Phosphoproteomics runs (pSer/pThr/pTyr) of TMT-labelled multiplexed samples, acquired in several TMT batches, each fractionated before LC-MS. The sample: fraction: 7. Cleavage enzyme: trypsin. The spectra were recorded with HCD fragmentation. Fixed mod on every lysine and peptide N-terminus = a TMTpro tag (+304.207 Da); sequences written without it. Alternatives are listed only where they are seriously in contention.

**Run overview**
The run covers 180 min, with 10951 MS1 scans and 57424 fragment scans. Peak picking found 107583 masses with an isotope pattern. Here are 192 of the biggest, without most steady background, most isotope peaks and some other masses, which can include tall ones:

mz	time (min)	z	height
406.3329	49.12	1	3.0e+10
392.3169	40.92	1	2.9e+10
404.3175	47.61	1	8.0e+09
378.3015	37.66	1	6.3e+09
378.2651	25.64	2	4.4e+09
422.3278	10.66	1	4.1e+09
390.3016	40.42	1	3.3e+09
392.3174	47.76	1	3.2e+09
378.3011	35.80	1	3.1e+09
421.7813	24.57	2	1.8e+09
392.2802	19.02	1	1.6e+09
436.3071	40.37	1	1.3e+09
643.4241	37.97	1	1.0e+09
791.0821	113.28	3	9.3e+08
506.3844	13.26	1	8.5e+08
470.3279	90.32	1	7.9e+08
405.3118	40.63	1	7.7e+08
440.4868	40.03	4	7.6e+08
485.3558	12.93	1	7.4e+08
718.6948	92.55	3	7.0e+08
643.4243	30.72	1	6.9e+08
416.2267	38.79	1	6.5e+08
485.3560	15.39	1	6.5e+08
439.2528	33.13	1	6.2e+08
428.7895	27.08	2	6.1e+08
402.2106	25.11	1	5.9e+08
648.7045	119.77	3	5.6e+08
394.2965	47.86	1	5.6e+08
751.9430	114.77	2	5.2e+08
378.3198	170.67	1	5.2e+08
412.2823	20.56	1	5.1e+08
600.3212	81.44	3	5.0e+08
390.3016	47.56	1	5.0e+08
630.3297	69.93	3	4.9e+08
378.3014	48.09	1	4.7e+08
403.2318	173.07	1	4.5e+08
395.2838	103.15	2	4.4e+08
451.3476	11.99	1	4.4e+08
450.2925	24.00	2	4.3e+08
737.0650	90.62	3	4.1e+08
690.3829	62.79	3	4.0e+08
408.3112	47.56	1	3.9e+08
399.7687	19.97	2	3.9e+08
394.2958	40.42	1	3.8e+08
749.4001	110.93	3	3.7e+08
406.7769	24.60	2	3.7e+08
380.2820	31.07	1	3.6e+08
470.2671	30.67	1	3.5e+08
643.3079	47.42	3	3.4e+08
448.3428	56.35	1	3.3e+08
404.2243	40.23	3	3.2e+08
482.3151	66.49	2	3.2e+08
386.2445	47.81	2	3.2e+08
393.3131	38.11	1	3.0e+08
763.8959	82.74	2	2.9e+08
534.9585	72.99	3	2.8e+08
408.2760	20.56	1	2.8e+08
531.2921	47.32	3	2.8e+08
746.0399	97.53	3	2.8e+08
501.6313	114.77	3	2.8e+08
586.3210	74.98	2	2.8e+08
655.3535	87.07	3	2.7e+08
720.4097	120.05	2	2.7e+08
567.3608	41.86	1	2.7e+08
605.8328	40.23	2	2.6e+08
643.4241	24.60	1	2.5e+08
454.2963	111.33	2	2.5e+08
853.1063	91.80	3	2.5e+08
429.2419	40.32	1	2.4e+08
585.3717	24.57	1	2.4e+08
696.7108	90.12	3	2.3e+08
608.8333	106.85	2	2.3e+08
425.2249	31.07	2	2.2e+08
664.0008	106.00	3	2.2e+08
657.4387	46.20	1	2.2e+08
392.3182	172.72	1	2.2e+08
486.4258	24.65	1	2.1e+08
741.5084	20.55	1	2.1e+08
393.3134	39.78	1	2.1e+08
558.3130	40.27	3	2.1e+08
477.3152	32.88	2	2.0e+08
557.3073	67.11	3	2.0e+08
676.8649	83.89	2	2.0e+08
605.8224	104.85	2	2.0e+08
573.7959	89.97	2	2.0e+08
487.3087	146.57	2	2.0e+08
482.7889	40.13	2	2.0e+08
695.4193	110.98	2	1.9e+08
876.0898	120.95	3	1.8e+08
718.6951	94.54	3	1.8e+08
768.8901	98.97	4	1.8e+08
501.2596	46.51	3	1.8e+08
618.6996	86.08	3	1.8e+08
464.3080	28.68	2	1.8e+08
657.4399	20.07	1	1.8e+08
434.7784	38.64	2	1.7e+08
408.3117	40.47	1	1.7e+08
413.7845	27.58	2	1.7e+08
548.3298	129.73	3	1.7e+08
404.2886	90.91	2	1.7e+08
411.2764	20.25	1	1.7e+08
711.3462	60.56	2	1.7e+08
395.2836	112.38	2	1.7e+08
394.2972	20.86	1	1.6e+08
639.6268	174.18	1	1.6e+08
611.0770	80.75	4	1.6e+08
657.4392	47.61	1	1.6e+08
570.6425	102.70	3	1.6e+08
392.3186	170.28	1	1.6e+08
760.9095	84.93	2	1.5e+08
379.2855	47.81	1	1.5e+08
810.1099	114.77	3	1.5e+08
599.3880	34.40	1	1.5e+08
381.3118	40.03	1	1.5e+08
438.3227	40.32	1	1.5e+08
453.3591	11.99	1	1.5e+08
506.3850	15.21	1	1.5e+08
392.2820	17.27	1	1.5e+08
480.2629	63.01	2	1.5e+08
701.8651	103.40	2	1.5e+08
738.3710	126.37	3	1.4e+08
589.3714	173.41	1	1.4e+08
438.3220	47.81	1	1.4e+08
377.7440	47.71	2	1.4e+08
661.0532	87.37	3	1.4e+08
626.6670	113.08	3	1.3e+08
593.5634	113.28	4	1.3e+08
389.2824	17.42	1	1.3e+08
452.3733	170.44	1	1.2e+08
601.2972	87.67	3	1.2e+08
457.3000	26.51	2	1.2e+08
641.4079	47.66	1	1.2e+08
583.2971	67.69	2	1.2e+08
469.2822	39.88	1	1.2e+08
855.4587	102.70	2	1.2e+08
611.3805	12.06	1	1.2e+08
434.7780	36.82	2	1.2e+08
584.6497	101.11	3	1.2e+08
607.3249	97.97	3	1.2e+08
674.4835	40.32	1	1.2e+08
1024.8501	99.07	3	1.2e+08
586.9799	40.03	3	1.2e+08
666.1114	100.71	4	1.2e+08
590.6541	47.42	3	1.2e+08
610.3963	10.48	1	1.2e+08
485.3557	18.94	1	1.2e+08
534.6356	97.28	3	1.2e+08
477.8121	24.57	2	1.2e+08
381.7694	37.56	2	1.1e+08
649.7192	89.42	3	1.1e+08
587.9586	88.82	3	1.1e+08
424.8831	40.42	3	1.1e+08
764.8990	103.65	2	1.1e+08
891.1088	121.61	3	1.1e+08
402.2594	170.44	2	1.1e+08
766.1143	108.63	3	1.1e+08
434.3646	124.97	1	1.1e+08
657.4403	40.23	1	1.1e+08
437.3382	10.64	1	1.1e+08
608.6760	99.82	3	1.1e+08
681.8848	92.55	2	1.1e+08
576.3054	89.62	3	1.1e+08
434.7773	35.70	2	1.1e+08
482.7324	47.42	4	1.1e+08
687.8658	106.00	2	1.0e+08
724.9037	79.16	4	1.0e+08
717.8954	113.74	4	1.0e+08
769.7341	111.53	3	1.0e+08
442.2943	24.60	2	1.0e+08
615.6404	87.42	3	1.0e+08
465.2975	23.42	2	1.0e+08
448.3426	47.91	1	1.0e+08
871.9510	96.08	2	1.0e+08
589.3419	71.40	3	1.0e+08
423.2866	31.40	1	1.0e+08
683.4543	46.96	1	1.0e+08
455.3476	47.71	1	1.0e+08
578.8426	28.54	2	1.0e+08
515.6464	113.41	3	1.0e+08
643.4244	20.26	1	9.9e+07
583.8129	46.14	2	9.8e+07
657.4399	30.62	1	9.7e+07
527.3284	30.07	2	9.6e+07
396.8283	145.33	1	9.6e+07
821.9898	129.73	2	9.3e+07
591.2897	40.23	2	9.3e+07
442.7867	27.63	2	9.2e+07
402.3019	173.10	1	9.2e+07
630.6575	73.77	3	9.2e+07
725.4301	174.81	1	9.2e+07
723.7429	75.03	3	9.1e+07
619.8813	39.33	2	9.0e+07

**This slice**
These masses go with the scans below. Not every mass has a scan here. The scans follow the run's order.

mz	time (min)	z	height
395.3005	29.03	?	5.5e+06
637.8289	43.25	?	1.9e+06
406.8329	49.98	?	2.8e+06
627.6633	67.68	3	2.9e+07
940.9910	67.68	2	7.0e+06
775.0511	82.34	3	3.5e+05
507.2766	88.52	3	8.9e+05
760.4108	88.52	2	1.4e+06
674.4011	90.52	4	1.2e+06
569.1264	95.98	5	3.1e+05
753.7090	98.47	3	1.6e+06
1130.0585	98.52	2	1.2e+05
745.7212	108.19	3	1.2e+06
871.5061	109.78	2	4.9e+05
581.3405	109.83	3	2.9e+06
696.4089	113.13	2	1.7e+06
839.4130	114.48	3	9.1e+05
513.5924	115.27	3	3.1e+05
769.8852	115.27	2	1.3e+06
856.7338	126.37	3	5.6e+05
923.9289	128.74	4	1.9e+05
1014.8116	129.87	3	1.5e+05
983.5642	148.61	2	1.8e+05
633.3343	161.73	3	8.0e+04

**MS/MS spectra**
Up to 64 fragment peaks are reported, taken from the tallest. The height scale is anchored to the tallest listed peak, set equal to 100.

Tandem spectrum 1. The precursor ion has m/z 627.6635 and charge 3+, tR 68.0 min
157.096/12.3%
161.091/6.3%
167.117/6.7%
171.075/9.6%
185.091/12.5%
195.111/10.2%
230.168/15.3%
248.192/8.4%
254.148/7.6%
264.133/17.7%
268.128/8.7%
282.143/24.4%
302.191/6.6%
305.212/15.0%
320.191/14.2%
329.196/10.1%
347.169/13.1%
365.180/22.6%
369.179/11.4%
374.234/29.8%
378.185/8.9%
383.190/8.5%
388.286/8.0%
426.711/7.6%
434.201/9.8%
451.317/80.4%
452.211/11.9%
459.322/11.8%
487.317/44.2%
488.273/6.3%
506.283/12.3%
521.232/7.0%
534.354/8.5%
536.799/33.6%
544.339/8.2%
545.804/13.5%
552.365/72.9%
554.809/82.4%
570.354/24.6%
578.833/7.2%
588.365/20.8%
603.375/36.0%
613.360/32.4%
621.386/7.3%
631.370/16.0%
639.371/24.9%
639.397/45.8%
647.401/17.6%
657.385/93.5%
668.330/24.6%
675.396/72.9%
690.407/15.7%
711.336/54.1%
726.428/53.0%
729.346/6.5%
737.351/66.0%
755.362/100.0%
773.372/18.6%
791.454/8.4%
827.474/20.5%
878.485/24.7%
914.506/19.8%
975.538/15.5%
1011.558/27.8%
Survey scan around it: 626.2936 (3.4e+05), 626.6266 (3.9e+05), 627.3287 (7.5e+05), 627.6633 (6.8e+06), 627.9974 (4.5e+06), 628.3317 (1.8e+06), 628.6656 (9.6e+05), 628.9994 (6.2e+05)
Ranked matches:
1. S[Phospho]ITSPPSTSSTK (confident)
What each peak is: 157.096 is int. SP-CO, 167.117 is int. PP-CO, 185.091 is int. SP, 195.111 is int. PP, 264.133 is int. SPP-H2O, 282.143 is int. SPP, 305.212 is intact tag, 383.190 is int. TSPP, 451.317 is y1, 487.317 is b2-H3PO4, 506.283 is y7^2, 534.354 is y2-H2O, 545.804 is y8-H2O^2, 552.365 is y2, 554.809 is y8^2, 588.365 is b3-H3PO4, 621.386 is y3-H2O, 639.397 is y3, 668.330 is b3-H2O, 675.396 is b4-H3PO4, 726.428 is y4, 755.362 is b4-H2O, 773.372 is b4, 827.474 is y5, 914.506 is y6, 1011.558 is y7

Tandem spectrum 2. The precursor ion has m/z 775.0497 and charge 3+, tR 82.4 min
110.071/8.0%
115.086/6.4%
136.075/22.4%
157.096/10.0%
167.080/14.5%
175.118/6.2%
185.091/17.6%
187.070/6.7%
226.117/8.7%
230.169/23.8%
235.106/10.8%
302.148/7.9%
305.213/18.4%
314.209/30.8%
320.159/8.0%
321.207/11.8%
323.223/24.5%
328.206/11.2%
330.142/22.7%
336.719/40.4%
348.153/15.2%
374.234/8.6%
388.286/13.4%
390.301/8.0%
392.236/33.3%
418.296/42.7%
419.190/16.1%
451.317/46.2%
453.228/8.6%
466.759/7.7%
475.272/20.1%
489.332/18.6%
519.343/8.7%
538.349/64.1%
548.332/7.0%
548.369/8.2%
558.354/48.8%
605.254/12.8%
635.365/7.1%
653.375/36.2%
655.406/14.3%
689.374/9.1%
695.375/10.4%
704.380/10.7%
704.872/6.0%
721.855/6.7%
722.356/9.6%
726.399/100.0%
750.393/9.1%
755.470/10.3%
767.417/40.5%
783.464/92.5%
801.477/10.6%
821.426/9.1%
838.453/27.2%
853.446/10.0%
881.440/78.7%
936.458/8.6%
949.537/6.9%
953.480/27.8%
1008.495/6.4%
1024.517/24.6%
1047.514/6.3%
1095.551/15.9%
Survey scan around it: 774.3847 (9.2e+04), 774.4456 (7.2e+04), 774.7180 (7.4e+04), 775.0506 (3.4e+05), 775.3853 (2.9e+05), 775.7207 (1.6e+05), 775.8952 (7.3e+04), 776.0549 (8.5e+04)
Ranked matches:
1. LAS[Phospho]PQPSYAADANDSK (confident)
What each peak is: 136.075 is Imm-Y, 157.096 is int. PS-CO, 167.080 is int. PS-H2O, 185.091 is int. PS, 187.070 is int. AD, 226.117 is int. PQ, 235.106 is int. YA, 305.213 is intact tag, 330.142 is int. PSY-H2O, 348.153 is int. PSY, 390.301 is a1, 418.296 is b1, 419.190 is int. PSYA, 451.317 is y1, 489.332 is b2, 538.349 is y2, 558.354 is b3-H3PO4, 605.254 is int. PSYAAD, 635.365 is y3-H2O, 653.375 is y3, 655.406 is b4-H3PO4, 721.855 is y11^2, 722.356 is y11^2 isotope, 750.393 is y4-NH3, 767.417 is y4, 783.464 is b5-H3PO4, 821.426 is y5-NH3, 838.453 is y5, 853.446 is a5, 881.440 is b5, 936.458 is y6-NH3, 953.480 is y6, 1024.517 is y7, 1047.514 is b7-H2O, 1095.551 is y8

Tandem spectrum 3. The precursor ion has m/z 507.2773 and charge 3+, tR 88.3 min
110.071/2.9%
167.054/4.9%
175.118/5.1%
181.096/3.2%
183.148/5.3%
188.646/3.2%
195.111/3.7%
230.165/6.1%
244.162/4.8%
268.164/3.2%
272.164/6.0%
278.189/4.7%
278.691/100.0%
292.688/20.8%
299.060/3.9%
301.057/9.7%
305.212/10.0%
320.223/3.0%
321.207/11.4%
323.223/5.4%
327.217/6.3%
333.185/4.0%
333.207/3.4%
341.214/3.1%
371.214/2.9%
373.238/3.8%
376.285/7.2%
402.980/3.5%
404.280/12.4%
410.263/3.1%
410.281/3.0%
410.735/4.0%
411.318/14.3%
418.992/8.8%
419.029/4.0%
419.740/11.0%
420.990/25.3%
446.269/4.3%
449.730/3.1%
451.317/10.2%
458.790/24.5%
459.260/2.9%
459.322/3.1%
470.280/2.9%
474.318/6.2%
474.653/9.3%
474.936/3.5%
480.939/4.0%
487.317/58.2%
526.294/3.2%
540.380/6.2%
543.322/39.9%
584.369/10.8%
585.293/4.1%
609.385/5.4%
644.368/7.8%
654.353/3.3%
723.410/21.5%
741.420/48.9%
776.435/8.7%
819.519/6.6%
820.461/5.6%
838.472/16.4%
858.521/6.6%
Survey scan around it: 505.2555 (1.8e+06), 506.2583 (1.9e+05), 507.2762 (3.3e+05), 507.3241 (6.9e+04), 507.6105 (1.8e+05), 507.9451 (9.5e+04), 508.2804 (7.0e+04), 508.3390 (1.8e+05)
Ranked matches:
1. VT[Phospho]PPPTPLGTR (confident)
What each peak is: 175.118 is y1, 195.111 is int. PP, 268.164 is int. PLG, 272.164 is y5^2, 305.212 is intact tag, 333.185 is y3, 371.214 is y7^2, 376.285 is a1, 404.280 is b1, 410.735 is y8-H2O^2, 419.740 is y8^2, 446.269 is y4, 459.260 is y9-H2O^2, 487.317 is b2-H3PO4, 526.294 is y5-NH3, 543.322 is y5, 584.369 is b3-H3PO4, 585.293 is b2, 644.368 is y6, 654.353 is a3, 723.410 is y7-H2O, 741.420 is y7, 820.461 is y8-H2O, 838.472 is y8

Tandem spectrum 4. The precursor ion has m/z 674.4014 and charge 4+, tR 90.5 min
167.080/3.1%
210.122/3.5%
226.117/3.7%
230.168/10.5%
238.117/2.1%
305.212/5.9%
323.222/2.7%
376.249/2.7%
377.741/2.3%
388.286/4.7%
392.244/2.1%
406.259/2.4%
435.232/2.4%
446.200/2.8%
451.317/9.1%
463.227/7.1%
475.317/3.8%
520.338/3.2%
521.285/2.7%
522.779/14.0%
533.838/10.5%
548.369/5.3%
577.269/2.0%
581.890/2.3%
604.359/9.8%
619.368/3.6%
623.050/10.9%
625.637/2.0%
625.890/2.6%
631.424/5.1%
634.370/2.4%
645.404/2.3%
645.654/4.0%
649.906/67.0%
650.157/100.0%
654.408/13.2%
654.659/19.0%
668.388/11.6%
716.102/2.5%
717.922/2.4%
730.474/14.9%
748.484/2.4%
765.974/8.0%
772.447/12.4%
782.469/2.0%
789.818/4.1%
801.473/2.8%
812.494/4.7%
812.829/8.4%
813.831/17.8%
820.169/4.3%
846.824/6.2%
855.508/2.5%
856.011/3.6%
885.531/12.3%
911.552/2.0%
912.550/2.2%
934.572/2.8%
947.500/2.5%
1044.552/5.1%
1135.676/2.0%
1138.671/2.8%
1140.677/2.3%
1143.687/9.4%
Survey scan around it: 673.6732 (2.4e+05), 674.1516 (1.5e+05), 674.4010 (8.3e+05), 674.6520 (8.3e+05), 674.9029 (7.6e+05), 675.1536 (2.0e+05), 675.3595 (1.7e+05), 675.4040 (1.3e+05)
Ranked matches:
1. SELKPGDVKPLS[Phospho]K (confident)
What each peak is: 305.212 is intact tag, 392.244 is b1, 451.317 is y1, 520.338 is y2-H3PO4, 521.285 is b2, 533.838 is b4^2, 581.890 is y5-H3PO4^2, 623.050 is b9^3, 631.424 is y6-H3PO4^2, 634.370 is b3, 649.906 is precursor-H3PO4^4, 650.157 is precursor-H3PO4^4 isotope, 668.388 is b7^2, 717.922 is b8^2, 730.474 is y4-H3PO4, 765.974 is y9-H3PO4^2, 801.473 is int. PGDVK

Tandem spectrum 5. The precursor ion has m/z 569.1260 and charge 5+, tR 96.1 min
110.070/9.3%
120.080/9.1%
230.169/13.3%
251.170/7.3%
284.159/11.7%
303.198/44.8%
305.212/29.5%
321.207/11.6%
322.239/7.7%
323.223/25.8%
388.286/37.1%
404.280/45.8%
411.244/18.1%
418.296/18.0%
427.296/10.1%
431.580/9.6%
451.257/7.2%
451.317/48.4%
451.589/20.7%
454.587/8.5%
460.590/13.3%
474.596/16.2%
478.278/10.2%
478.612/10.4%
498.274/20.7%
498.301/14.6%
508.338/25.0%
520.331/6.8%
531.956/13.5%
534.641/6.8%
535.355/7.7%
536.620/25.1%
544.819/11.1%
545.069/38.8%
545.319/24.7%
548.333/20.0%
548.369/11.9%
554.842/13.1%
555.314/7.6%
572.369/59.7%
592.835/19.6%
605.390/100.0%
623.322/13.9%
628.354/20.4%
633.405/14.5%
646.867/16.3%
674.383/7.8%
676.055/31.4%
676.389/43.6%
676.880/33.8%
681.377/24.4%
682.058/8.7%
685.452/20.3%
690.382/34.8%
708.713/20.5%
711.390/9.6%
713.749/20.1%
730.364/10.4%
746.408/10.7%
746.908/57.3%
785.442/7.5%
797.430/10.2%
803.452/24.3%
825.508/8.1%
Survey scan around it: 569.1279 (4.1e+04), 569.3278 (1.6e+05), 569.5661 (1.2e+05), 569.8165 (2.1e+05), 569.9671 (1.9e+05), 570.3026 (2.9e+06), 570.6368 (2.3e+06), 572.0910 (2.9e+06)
Ranked matches:
1. KEELS[Phospho]DSVDKLPGK (fairly confident)
2. KEELSDS[Phospho]VDKLPGK (doubtful)
What each peak is (top candidate): 303.198 is y3^2, 305.212 is intact tag, 451.317 is y1, 498.301 is b3^2, 508.338 is y2, 554.842 is b4^2, 605.390 is y3, 633.405 is y6^2, 646.867 is b6-H3PO4^2, 690.382 is b7-H3PO4^2, 708.713 is b10^3, 730.364 is b7-H2O^2, 746.408 is b11^3, 797.430 is b9-H3PO4^2

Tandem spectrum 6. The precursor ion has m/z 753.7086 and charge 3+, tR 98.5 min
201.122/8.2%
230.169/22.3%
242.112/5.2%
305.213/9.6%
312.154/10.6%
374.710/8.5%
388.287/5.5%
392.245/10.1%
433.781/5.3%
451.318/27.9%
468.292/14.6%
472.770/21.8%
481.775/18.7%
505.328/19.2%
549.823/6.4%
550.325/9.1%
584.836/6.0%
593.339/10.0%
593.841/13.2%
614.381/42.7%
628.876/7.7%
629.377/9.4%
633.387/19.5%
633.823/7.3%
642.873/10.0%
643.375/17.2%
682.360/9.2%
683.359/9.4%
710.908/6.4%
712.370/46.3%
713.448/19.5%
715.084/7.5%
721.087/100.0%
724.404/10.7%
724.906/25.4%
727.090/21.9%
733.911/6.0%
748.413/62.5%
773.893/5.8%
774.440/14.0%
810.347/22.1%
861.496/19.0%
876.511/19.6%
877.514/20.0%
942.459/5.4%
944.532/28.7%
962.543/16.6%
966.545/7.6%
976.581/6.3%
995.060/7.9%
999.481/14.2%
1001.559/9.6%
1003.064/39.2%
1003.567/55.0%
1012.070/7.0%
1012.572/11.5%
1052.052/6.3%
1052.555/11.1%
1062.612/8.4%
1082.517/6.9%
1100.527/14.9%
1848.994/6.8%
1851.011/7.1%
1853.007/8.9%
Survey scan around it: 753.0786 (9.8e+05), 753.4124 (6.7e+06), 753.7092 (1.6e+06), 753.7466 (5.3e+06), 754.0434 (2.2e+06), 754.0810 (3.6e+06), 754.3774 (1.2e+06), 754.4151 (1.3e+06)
Ranked matches:
1. SIQDLTVTGTEPGQVSS[Phospho]R (fairly confident)
What each peak is: 305.213 is intact tag, 392.245 is b1, 505.328 is b2, 633.387 is b3, 712.370 is y7-H3PO4, 748.413 is b4, 810.347 is y7, 861.496 is b5, 942.459 is y9-H3PO4, 944.532 is b6-H2O, 962.543 is b6, 999.481 is y10-H3PO4, 1100.527 is y11-H3PO4

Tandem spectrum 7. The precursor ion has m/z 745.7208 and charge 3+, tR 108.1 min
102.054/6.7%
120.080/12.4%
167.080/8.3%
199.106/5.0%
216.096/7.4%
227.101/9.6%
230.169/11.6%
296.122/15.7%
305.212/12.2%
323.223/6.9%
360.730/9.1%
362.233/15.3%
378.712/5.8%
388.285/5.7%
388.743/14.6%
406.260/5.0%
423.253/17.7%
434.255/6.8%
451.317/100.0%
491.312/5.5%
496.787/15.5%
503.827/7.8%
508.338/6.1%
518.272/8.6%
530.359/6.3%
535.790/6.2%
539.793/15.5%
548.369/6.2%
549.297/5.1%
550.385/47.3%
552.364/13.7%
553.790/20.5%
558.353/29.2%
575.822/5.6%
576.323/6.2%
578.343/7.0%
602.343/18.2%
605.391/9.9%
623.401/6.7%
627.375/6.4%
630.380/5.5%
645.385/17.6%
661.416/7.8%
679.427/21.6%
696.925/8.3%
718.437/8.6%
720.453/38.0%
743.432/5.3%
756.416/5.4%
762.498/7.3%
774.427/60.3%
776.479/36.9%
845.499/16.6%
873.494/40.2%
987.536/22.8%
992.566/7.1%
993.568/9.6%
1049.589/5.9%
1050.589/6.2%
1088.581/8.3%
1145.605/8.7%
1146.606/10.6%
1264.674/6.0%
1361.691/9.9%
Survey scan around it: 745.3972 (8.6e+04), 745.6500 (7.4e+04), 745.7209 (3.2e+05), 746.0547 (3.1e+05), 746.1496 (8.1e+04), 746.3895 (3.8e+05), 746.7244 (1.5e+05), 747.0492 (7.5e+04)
Ranked matches:
1. GPVSEVNTGFS[Phospho]PEVK (confident)
What each peak is: 102.054 is Imm-E, 120.080 is Imm-F, 199.106 is int. PE-CO, 216.096 is int. NT, 227.101 is int. PE, 305.212 is intact tag, 362.233 is b1, 388.743 is y4^2, 423.253 is y5-H3PO4^2, 451.317 is y1, 496.787 is y6-H3PO4^2, 530.359 is a3, 550.385 is y2, 558.353 is b3, 575.822 is y8-H3PO4^2, 576.323 is y8-H3PO4^2 isotope, 627.375 is b4-H2O, 645.385 is b4, 661.416 is y3-H2O, 679.427 is y3, 756.416 is b5-H2O, 774.427 is b5, 776.479 is y4, 845.499 is y5-H3PO4, 873.494 is b6, 987.536 is b7, 992.566 is y6-H3PO4, 1049.589 is y7-H3PO4, 1050.589 is y7-H3PO4 isotope, 1088.581 is b8, 1145.605 is b9, 1146.606 is b9 isotope, 1264.674 is y9-H3PO4, 1361.691 is b11-H3PO4

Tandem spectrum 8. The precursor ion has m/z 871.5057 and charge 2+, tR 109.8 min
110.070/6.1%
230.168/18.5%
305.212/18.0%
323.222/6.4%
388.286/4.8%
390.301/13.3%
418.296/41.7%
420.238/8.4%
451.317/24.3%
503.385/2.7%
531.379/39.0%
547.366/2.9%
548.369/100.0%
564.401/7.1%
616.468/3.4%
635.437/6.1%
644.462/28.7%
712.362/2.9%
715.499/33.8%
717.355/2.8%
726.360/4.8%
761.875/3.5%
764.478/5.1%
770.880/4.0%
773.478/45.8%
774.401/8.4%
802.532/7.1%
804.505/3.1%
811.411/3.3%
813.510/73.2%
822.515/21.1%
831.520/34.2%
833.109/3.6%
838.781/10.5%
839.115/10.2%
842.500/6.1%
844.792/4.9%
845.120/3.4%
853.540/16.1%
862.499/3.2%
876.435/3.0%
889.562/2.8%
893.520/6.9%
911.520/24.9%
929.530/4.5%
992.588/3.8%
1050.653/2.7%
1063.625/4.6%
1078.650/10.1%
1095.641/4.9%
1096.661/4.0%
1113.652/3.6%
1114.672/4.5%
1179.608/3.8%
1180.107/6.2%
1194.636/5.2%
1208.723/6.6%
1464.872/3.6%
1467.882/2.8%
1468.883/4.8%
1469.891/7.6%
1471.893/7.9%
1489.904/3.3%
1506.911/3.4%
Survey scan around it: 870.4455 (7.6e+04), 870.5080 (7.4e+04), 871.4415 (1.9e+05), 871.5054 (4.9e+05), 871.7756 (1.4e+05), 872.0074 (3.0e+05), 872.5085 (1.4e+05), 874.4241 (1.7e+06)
Ranked matches:
1. LILASS[Phospho]PQPK (confident)
What each peak is: 305.212 is intact tag, 390.301 is a1, 418.296 is b1, 451.317 is y1, 503.385 is a2, 531.379 is b2, 548.369 is y2, 616.468 is a3, 644.462 is b3, 715.499 is b4, 773.478 is y4, 802.532 is b5, 822.515 is precursor-H3PO4^2, 842.500 is y5-H3PO4, 862.499 is precursor-H2O^2, 929.530 is y6-H3PO4, 1096.661 is b8-H3PO4, 1113.652 is y8-H3PO4, 1194.636 is b8

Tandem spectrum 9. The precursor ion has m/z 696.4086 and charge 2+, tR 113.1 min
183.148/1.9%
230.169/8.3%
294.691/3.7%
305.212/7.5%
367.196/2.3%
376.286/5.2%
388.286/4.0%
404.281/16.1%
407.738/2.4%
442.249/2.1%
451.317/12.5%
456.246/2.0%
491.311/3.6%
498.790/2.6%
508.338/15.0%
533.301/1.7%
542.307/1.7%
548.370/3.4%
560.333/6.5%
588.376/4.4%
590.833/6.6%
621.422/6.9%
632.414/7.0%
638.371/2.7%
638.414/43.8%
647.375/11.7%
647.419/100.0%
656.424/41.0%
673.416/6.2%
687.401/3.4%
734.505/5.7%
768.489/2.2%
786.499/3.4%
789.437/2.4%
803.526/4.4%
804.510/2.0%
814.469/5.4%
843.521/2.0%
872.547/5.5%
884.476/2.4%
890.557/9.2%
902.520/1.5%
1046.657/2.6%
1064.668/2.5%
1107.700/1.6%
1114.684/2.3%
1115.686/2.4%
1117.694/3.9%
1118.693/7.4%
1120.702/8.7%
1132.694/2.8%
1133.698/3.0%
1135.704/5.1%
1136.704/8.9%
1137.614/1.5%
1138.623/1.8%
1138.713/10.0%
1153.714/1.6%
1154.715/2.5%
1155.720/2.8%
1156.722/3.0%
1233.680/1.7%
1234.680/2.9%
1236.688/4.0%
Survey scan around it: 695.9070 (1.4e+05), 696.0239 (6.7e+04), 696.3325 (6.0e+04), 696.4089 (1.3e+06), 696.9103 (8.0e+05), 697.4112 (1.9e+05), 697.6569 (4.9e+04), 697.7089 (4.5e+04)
Ranked matches:
1. VSS[Phospho]LLGK (tentative)
2. VSS[Phospho]ILGK (tentative)
What each peak is (top candidate): 305.212 is intact tag, 376.286 is a1, 404.281 is b1, 442.249 is y5-H2O^2, 451.317 is y1, 491.311 is b2, 508.338 is y2, 560.333 is b3-H3PO4, 621.422 is y3, 647.419 is precursor-H3PO4^2, 673.416 is b4-H3PO4, 687.401 is precursor-H2O^2, 734.505 is y4, 786.499 is b5-H3PO4, 803.526 is y5-H3PO4, 843.521 is b6-H3PO4, 884.476 is b5, 890.557 is y6-H3PO4

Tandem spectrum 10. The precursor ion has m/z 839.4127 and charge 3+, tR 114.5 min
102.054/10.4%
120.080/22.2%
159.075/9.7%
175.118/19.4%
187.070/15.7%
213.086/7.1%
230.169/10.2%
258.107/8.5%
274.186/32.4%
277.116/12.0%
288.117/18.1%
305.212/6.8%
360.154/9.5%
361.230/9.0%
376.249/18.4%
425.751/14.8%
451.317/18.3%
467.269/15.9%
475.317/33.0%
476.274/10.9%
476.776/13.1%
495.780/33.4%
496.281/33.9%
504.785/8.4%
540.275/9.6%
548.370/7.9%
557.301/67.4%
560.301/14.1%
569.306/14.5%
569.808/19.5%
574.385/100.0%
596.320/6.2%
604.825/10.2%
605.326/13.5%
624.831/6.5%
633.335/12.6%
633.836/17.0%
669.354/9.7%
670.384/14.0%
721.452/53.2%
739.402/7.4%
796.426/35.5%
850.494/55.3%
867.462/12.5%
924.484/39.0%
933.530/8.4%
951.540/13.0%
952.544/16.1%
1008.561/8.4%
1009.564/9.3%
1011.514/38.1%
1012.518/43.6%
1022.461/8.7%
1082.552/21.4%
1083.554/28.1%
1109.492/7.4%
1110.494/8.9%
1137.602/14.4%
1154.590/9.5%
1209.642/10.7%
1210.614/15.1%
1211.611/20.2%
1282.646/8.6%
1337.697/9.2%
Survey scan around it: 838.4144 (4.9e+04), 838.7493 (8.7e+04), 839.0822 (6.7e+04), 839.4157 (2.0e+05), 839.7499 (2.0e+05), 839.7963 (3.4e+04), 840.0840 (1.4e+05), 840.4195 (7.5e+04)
Ranked matches:
1. AVVFETGEAGAASGAGS[Phospho]LPGEVR (confident)
What each peak is: 102.054 is Imm-E, 120.080 is Imm-F, 159.075 is int. TG, 175.118 is y1, 187.070 is int. GE, 258.107 is int. GEA, 274.186 is y2, 277.116 is int. FE, 288.117 is int. ETG, 305.212 is intact tag, 376.249 is b1, 475.317 is b2, 540.275 is y5-NH3, 557.301 is y5, 574.385 is b3, 670.384 is y6, 721.452 is b4, 739.402 is y7-H3PO4, 796.426 is y8-H3PO4, 850.494 is b5, 867.462 is y9-H3PO4, 924.484 is y10-H3PO4, 933.530 is b6-H2O, 951.540 is b6, 1008.561 is b7, 1009.564 is b7 isotope, 1011.514 is y11-H3PO4, 1012.518 is y11-H3PO4 isotope, 1022.461 is y10, 1082.552 is y12-H3PO4, 1083.554 is y12-H3PO4 isotope, 1109.492 is y11, 1110.494 is y11 isotope, 1137.602 is b8, 1210.614 is y14-H3PO4, 1211.611 is y14-H3PO4 isotope

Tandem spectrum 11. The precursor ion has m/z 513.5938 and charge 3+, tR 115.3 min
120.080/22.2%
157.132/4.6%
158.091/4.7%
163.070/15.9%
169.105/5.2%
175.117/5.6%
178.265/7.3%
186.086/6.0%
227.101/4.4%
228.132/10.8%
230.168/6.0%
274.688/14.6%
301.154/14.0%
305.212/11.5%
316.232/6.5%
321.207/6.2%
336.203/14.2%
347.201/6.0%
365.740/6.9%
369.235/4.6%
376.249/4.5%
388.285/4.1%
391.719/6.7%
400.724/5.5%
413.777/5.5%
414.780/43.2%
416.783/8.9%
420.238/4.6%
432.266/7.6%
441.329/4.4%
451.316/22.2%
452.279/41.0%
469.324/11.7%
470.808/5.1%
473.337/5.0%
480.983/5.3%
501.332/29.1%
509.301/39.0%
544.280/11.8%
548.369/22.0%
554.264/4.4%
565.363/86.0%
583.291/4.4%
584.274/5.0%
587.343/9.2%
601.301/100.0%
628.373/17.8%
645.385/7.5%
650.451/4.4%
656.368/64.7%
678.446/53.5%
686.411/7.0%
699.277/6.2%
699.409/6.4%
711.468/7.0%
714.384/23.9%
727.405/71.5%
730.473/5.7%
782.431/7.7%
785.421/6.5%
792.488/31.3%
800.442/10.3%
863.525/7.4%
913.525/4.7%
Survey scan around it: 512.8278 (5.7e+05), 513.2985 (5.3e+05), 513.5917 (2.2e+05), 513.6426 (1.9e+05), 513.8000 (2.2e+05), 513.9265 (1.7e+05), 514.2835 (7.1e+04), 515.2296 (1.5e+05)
Ranked matches:
1. FGFAIGS[Phospho]QTAR (fairly confident)
What each peak is: 120.080 is Imm-F, 158.091 is y1-NH3, 175.117 is y1, 301.154 is y6-H3PO4^2, 305.212 is intact tag, 347.201 is y3, 452.279 is b1, 509.301 is b2, 544.280 is y5-H3PO4, 601.301 is y6-H3PO4, 628.373 is a3, 656.368 is b3, 699.277 is y6, 699.409 is a4, 714.384 is y7-H3PO4, 727.405 is b4, 785.421 is y8-H3PO4

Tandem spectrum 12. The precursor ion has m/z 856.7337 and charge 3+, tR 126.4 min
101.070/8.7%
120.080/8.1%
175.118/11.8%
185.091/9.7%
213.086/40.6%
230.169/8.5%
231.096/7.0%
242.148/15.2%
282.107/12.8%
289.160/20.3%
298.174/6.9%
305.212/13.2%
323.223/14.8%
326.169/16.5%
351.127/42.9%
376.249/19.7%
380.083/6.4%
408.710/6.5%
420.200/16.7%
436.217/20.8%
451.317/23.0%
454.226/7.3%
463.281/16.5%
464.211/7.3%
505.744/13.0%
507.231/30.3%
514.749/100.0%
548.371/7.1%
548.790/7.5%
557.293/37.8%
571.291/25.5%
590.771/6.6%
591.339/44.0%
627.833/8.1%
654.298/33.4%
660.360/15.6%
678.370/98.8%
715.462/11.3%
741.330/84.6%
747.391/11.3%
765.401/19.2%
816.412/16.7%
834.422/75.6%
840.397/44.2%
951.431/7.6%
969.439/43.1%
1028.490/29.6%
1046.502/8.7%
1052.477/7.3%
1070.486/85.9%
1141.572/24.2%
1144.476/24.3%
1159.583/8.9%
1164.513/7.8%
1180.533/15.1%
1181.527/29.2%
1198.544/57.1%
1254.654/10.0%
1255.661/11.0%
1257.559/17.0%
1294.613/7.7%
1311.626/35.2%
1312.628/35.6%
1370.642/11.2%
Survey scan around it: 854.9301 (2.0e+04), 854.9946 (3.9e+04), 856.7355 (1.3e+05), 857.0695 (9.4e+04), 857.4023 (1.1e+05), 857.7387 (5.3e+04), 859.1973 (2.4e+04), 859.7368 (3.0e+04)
Ranked matches:
1. ASQSSS[Phospho]PDILQTEVSFSMGGR (confident)
What each peak is: 101.070 is Imm-Q, 120.080 is Imm-F, 175.118 is y1, 185.091 is int. PD-CO, 213.086 is int. PD, 231.096 is int. TE, 242.148 is int. LQ, 289.160 is y3, 305.212 is intact tag, 326.169 is int. PDI, 376.249 is b1, 380.083 is int. S[Phospho]PD, 420.200 is y4, 463.281 is b2, 507.231 is y5, 590.771 is y11-H2O^2, 591.339 is b3, 654.298 is y6, 660.360 is b4-H2O, 678.370 is b4, 741.330 is y7, 747.391 is b5-H2O, 765.401 is b5, 834.422 is b6-H3PO4, 840.397 is y8, 951.431 is y9-H2O, 969.439 is y9, 1046.502 is b8-H3PO4, 1052.477 is y10-H2O, 1070.486 is y10, 1144.476 is b8, 1159.583 is b9-H3PO4, 1180.533 is y11-H2O, 1181.527 is y11-NH3, 1198.544 is y11, 1257.559 is b9, 1311.626 is y12, 1312.628 is y12 isotope, 1370.642 is b10

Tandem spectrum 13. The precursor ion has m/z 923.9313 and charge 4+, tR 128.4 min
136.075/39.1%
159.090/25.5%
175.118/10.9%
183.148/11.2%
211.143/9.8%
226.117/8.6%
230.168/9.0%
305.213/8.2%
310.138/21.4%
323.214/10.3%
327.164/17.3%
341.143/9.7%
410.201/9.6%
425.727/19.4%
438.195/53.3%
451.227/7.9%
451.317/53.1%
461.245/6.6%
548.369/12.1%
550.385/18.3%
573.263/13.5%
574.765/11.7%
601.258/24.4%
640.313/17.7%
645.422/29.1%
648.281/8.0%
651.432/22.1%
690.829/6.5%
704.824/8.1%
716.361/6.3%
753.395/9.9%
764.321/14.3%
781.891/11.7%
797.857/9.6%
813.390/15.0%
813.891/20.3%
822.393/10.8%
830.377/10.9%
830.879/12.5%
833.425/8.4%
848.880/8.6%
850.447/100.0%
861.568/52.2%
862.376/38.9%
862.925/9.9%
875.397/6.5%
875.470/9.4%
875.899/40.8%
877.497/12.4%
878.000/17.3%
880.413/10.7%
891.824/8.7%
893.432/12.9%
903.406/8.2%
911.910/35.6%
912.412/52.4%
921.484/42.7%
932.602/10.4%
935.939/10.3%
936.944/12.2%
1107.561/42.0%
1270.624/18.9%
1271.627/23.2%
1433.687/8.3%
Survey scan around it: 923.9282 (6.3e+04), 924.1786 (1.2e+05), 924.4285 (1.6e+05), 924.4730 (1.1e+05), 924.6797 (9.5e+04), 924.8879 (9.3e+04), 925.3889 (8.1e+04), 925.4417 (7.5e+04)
Ranked matches:
1. LRSY[Phospho]EDM[Oxidation]IGEEVPPDQYYWAPLAQHER (tentative)
2. LRS[Phospho]YEDM[Oxidation]IGEEVPPDQYYWAPLAQHER (tentative)
What each peak is (top candidate): 136.075 is Imm-Y, 159.090 is Imm-W, 175.118 is y1, 183.148 is int. PL-CO, 211.143 is int. PL, 305.213 is intact tag, 310.138 is int. PPD, 341.143 is int. PDQ, 425.727 is y7^2, 438.195 is int. PPDQ, 461.245 is y8^2, 574.765 is b6^2, 601.258 is int. PPDQY, 640.313 is y5, 648.281 is b7^2, 704.824 is b8^2, 753.395 is y6, 764.321 is int. PPDQYY, 797.857 is b10^2, 830.377 is y13-NH3^2, 830.879 is y13-NH3^2 isotope, 833.425 is y7-NH3, 850.447 is y7, 862.376 is b11^2, 911.910 is b12^2, 912.412 is b12^2 isotope, 921.484 is y8, 935.939 is y15^2, 1107.561 is y9, 1270.624 is y10, 1271.627 is y10 isotope, 1433.687 is y11

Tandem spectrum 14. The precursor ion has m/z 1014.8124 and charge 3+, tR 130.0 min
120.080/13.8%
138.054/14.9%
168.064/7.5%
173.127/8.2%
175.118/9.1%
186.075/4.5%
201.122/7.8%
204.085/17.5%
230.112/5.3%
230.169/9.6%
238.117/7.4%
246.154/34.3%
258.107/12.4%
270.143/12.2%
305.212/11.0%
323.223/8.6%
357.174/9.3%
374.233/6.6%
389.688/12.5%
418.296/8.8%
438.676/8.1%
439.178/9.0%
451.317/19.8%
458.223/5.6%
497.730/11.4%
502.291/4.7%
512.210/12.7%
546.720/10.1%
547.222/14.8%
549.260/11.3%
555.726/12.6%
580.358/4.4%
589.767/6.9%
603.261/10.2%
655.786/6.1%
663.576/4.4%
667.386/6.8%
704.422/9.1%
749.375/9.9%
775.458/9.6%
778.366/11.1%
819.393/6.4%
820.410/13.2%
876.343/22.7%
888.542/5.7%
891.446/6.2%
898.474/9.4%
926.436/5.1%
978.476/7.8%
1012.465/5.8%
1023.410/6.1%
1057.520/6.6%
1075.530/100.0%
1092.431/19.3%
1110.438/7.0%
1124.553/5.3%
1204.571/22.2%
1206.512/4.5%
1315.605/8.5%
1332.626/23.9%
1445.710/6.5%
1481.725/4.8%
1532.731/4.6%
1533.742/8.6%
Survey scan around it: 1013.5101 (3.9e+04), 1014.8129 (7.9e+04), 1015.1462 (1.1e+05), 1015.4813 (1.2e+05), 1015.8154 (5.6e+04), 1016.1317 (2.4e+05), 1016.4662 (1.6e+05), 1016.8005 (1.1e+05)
Ranked matches:
1. S[Phospho]QM[Oxidation]EFSISSLSIQEPSAATVTSDAR (confident)
What each peak is: 120.080 is Imm-F, 173.127 is int. SI-CO, 175.118 is y1, 201.122 is int. SI, 230.112 is int. SAA, 246.154 is y2, 258.107 is int. QE, 305.212 is intact tag, 458.223 is int. SIQE, 502.291 is b2-H3PO4, 549.260 is y5, 749.375 is y7, 778.366 is b4-H3PO4, 820.410 is y8, 876.343 is b4, 891.446 is y9, 978.476 is y10, 1012.465 is b6-H3PO4, 1023.410 is b5, 1057.520 is y11-H2O, 1075.530 is y11, 1092.431 is b6-H2O, 1110.438 is b6, 1204.571 is y12, 1315.605 is y13-NH3, 1332.626 is y13, 1445.710 is y14, 1532.731 is y15

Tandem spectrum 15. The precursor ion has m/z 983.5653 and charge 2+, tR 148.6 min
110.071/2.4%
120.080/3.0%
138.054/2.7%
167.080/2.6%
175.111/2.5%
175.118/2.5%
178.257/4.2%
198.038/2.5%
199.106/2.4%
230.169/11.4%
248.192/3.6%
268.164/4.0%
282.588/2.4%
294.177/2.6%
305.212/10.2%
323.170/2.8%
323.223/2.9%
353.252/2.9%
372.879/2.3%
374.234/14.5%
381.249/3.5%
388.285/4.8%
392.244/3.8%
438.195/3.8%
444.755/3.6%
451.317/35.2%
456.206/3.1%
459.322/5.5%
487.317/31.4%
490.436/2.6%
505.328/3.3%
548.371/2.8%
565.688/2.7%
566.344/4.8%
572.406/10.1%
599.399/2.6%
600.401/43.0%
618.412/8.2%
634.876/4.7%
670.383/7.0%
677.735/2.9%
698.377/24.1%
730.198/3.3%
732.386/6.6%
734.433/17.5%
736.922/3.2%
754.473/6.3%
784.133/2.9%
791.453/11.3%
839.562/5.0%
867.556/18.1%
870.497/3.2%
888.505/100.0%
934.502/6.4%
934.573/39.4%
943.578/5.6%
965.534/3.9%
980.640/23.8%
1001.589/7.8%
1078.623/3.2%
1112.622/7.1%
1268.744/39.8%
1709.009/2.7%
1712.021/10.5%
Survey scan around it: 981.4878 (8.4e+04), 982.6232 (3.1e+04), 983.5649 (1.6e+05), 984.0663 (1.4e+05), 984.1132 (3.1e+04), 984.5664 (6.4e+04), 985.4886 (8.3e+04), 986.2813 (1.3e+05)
Ranked matches: no peptide assigned

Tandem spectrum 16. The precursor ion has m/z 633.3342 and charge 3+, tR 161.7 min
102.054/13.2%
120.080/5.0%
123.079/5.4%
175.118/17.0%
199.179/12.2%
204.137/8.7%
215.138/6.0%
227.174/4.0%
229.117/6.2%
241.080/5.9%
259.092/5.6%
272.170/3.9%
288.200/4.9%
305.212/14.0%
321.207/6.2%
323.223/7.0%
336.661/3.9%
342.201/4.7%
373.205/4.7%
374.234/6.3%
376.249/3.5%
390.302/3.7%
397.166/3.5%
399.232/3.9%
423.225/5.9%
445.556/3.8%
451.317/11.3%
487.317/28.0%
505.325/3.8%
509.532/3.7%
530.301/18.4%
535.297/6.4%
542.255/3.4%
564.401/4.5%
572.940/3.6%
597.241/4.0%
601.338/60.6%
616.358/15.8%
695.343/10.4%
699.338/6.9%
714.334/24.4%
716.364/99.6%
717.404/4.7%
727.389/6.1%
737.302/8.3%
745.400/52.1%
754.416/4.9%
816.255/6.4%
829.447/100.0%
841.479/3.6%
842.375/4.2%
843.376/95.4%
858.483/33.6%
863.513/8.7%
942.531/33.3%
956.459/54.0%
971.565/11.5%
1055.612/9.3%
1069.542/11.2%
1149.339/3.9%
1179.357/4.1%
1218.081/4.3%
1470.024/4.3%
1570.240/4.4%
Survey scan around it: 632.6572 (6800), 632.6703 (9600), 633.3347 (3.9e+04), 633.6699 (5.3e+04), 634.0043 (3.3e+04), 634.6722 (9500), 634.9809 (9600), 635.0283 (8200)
Ranked matches:
1. S[Phospho]LEELLLDANQLR (fairly confident)
What each peak is: 102.054 is Imm-E, 175.118 is y1, 199.179 is int. LL-CO, 227.174 is int. LL, 229.117 is int. LD, 241.080 is int. EE-H2O, 259.092 is int. EE, 288.200 is y2, 305.212 is intact tag, 342.201 is int. LLD, 399.232 is y3-NH3, 487.317 is b2-H3PO4, 530.301 is y4, 601.338 is y5, 616.358 is b3-H3PO4, 699.338 is y6-NH3, 714.334 is b3, 716.364 is y6, 745.400 is b4-H3PO4, 829.447 is y7, 843.376 is b4, 858.483 is b5-H3PO4, 942.531 is y8, 956.459 is b5, 971.565 is b6-H3PO4, 1055.612 is y9, 1069.542 is b6

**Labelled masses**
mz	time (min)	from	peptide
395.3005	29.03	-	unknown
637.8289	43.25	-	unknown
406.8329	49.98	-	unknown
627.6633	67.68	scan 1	S[Phospho]ITSPPSTSSTK
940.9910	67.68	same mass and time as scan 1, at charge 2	S[Phospho]ITSPPSTSSTK
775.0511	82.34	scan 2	LAS[Phospho]PQPSYAADANDSK
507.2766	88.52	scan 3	VT[Phospho]PPPTPLGTR
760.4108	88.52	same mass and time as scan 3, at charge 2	VT[Phospho]PPPTPLGTR
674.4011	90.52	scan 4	SELKPGDVKPLS[Phospho]K
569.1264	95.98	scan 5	KEELS[Phospho]DSVDKLPGK (site uncertain)
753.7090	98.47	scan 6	SIQDLTVTGTEPGQVSS[Phospho]R
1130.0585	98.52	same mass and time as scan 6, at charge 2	SIQDLTVTGTEPGQVSS[Phospho]R
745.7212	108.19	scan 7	GPVSEVNTGFS[Phospho]PEVK
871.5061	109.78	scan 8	LILASS[Phospho]PQPK
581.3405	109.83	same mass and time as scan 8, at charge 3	LILASS[Phospho]PQPK
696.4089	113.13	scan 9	VSS[Phospho]LLGK (I or L uncertain)
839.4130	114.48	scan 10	AVVFETGEAGAASGAGS[Phospho]LPGEVR
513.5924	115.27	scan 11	FGFAIGS[Phospho]QTAR
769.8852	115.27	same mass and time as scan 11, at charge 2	FGFAIGS[Phospho]QTAR
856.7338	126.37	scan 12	ASQSSS[Phospho]PDILQTEVSFSMGGR
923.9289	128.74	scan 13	LRSY[Phospho]EDM[Oxidation]IGEEVPPDQYYWAPLAQHER (site uncertain)
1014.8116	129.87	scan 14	S[Phospho]QM[Oxidation]EFSISSLSIQEPSAATVTSDAR
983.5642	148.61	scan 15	unknown
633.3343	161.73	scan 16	S[Phospho]LEELLLDANQLR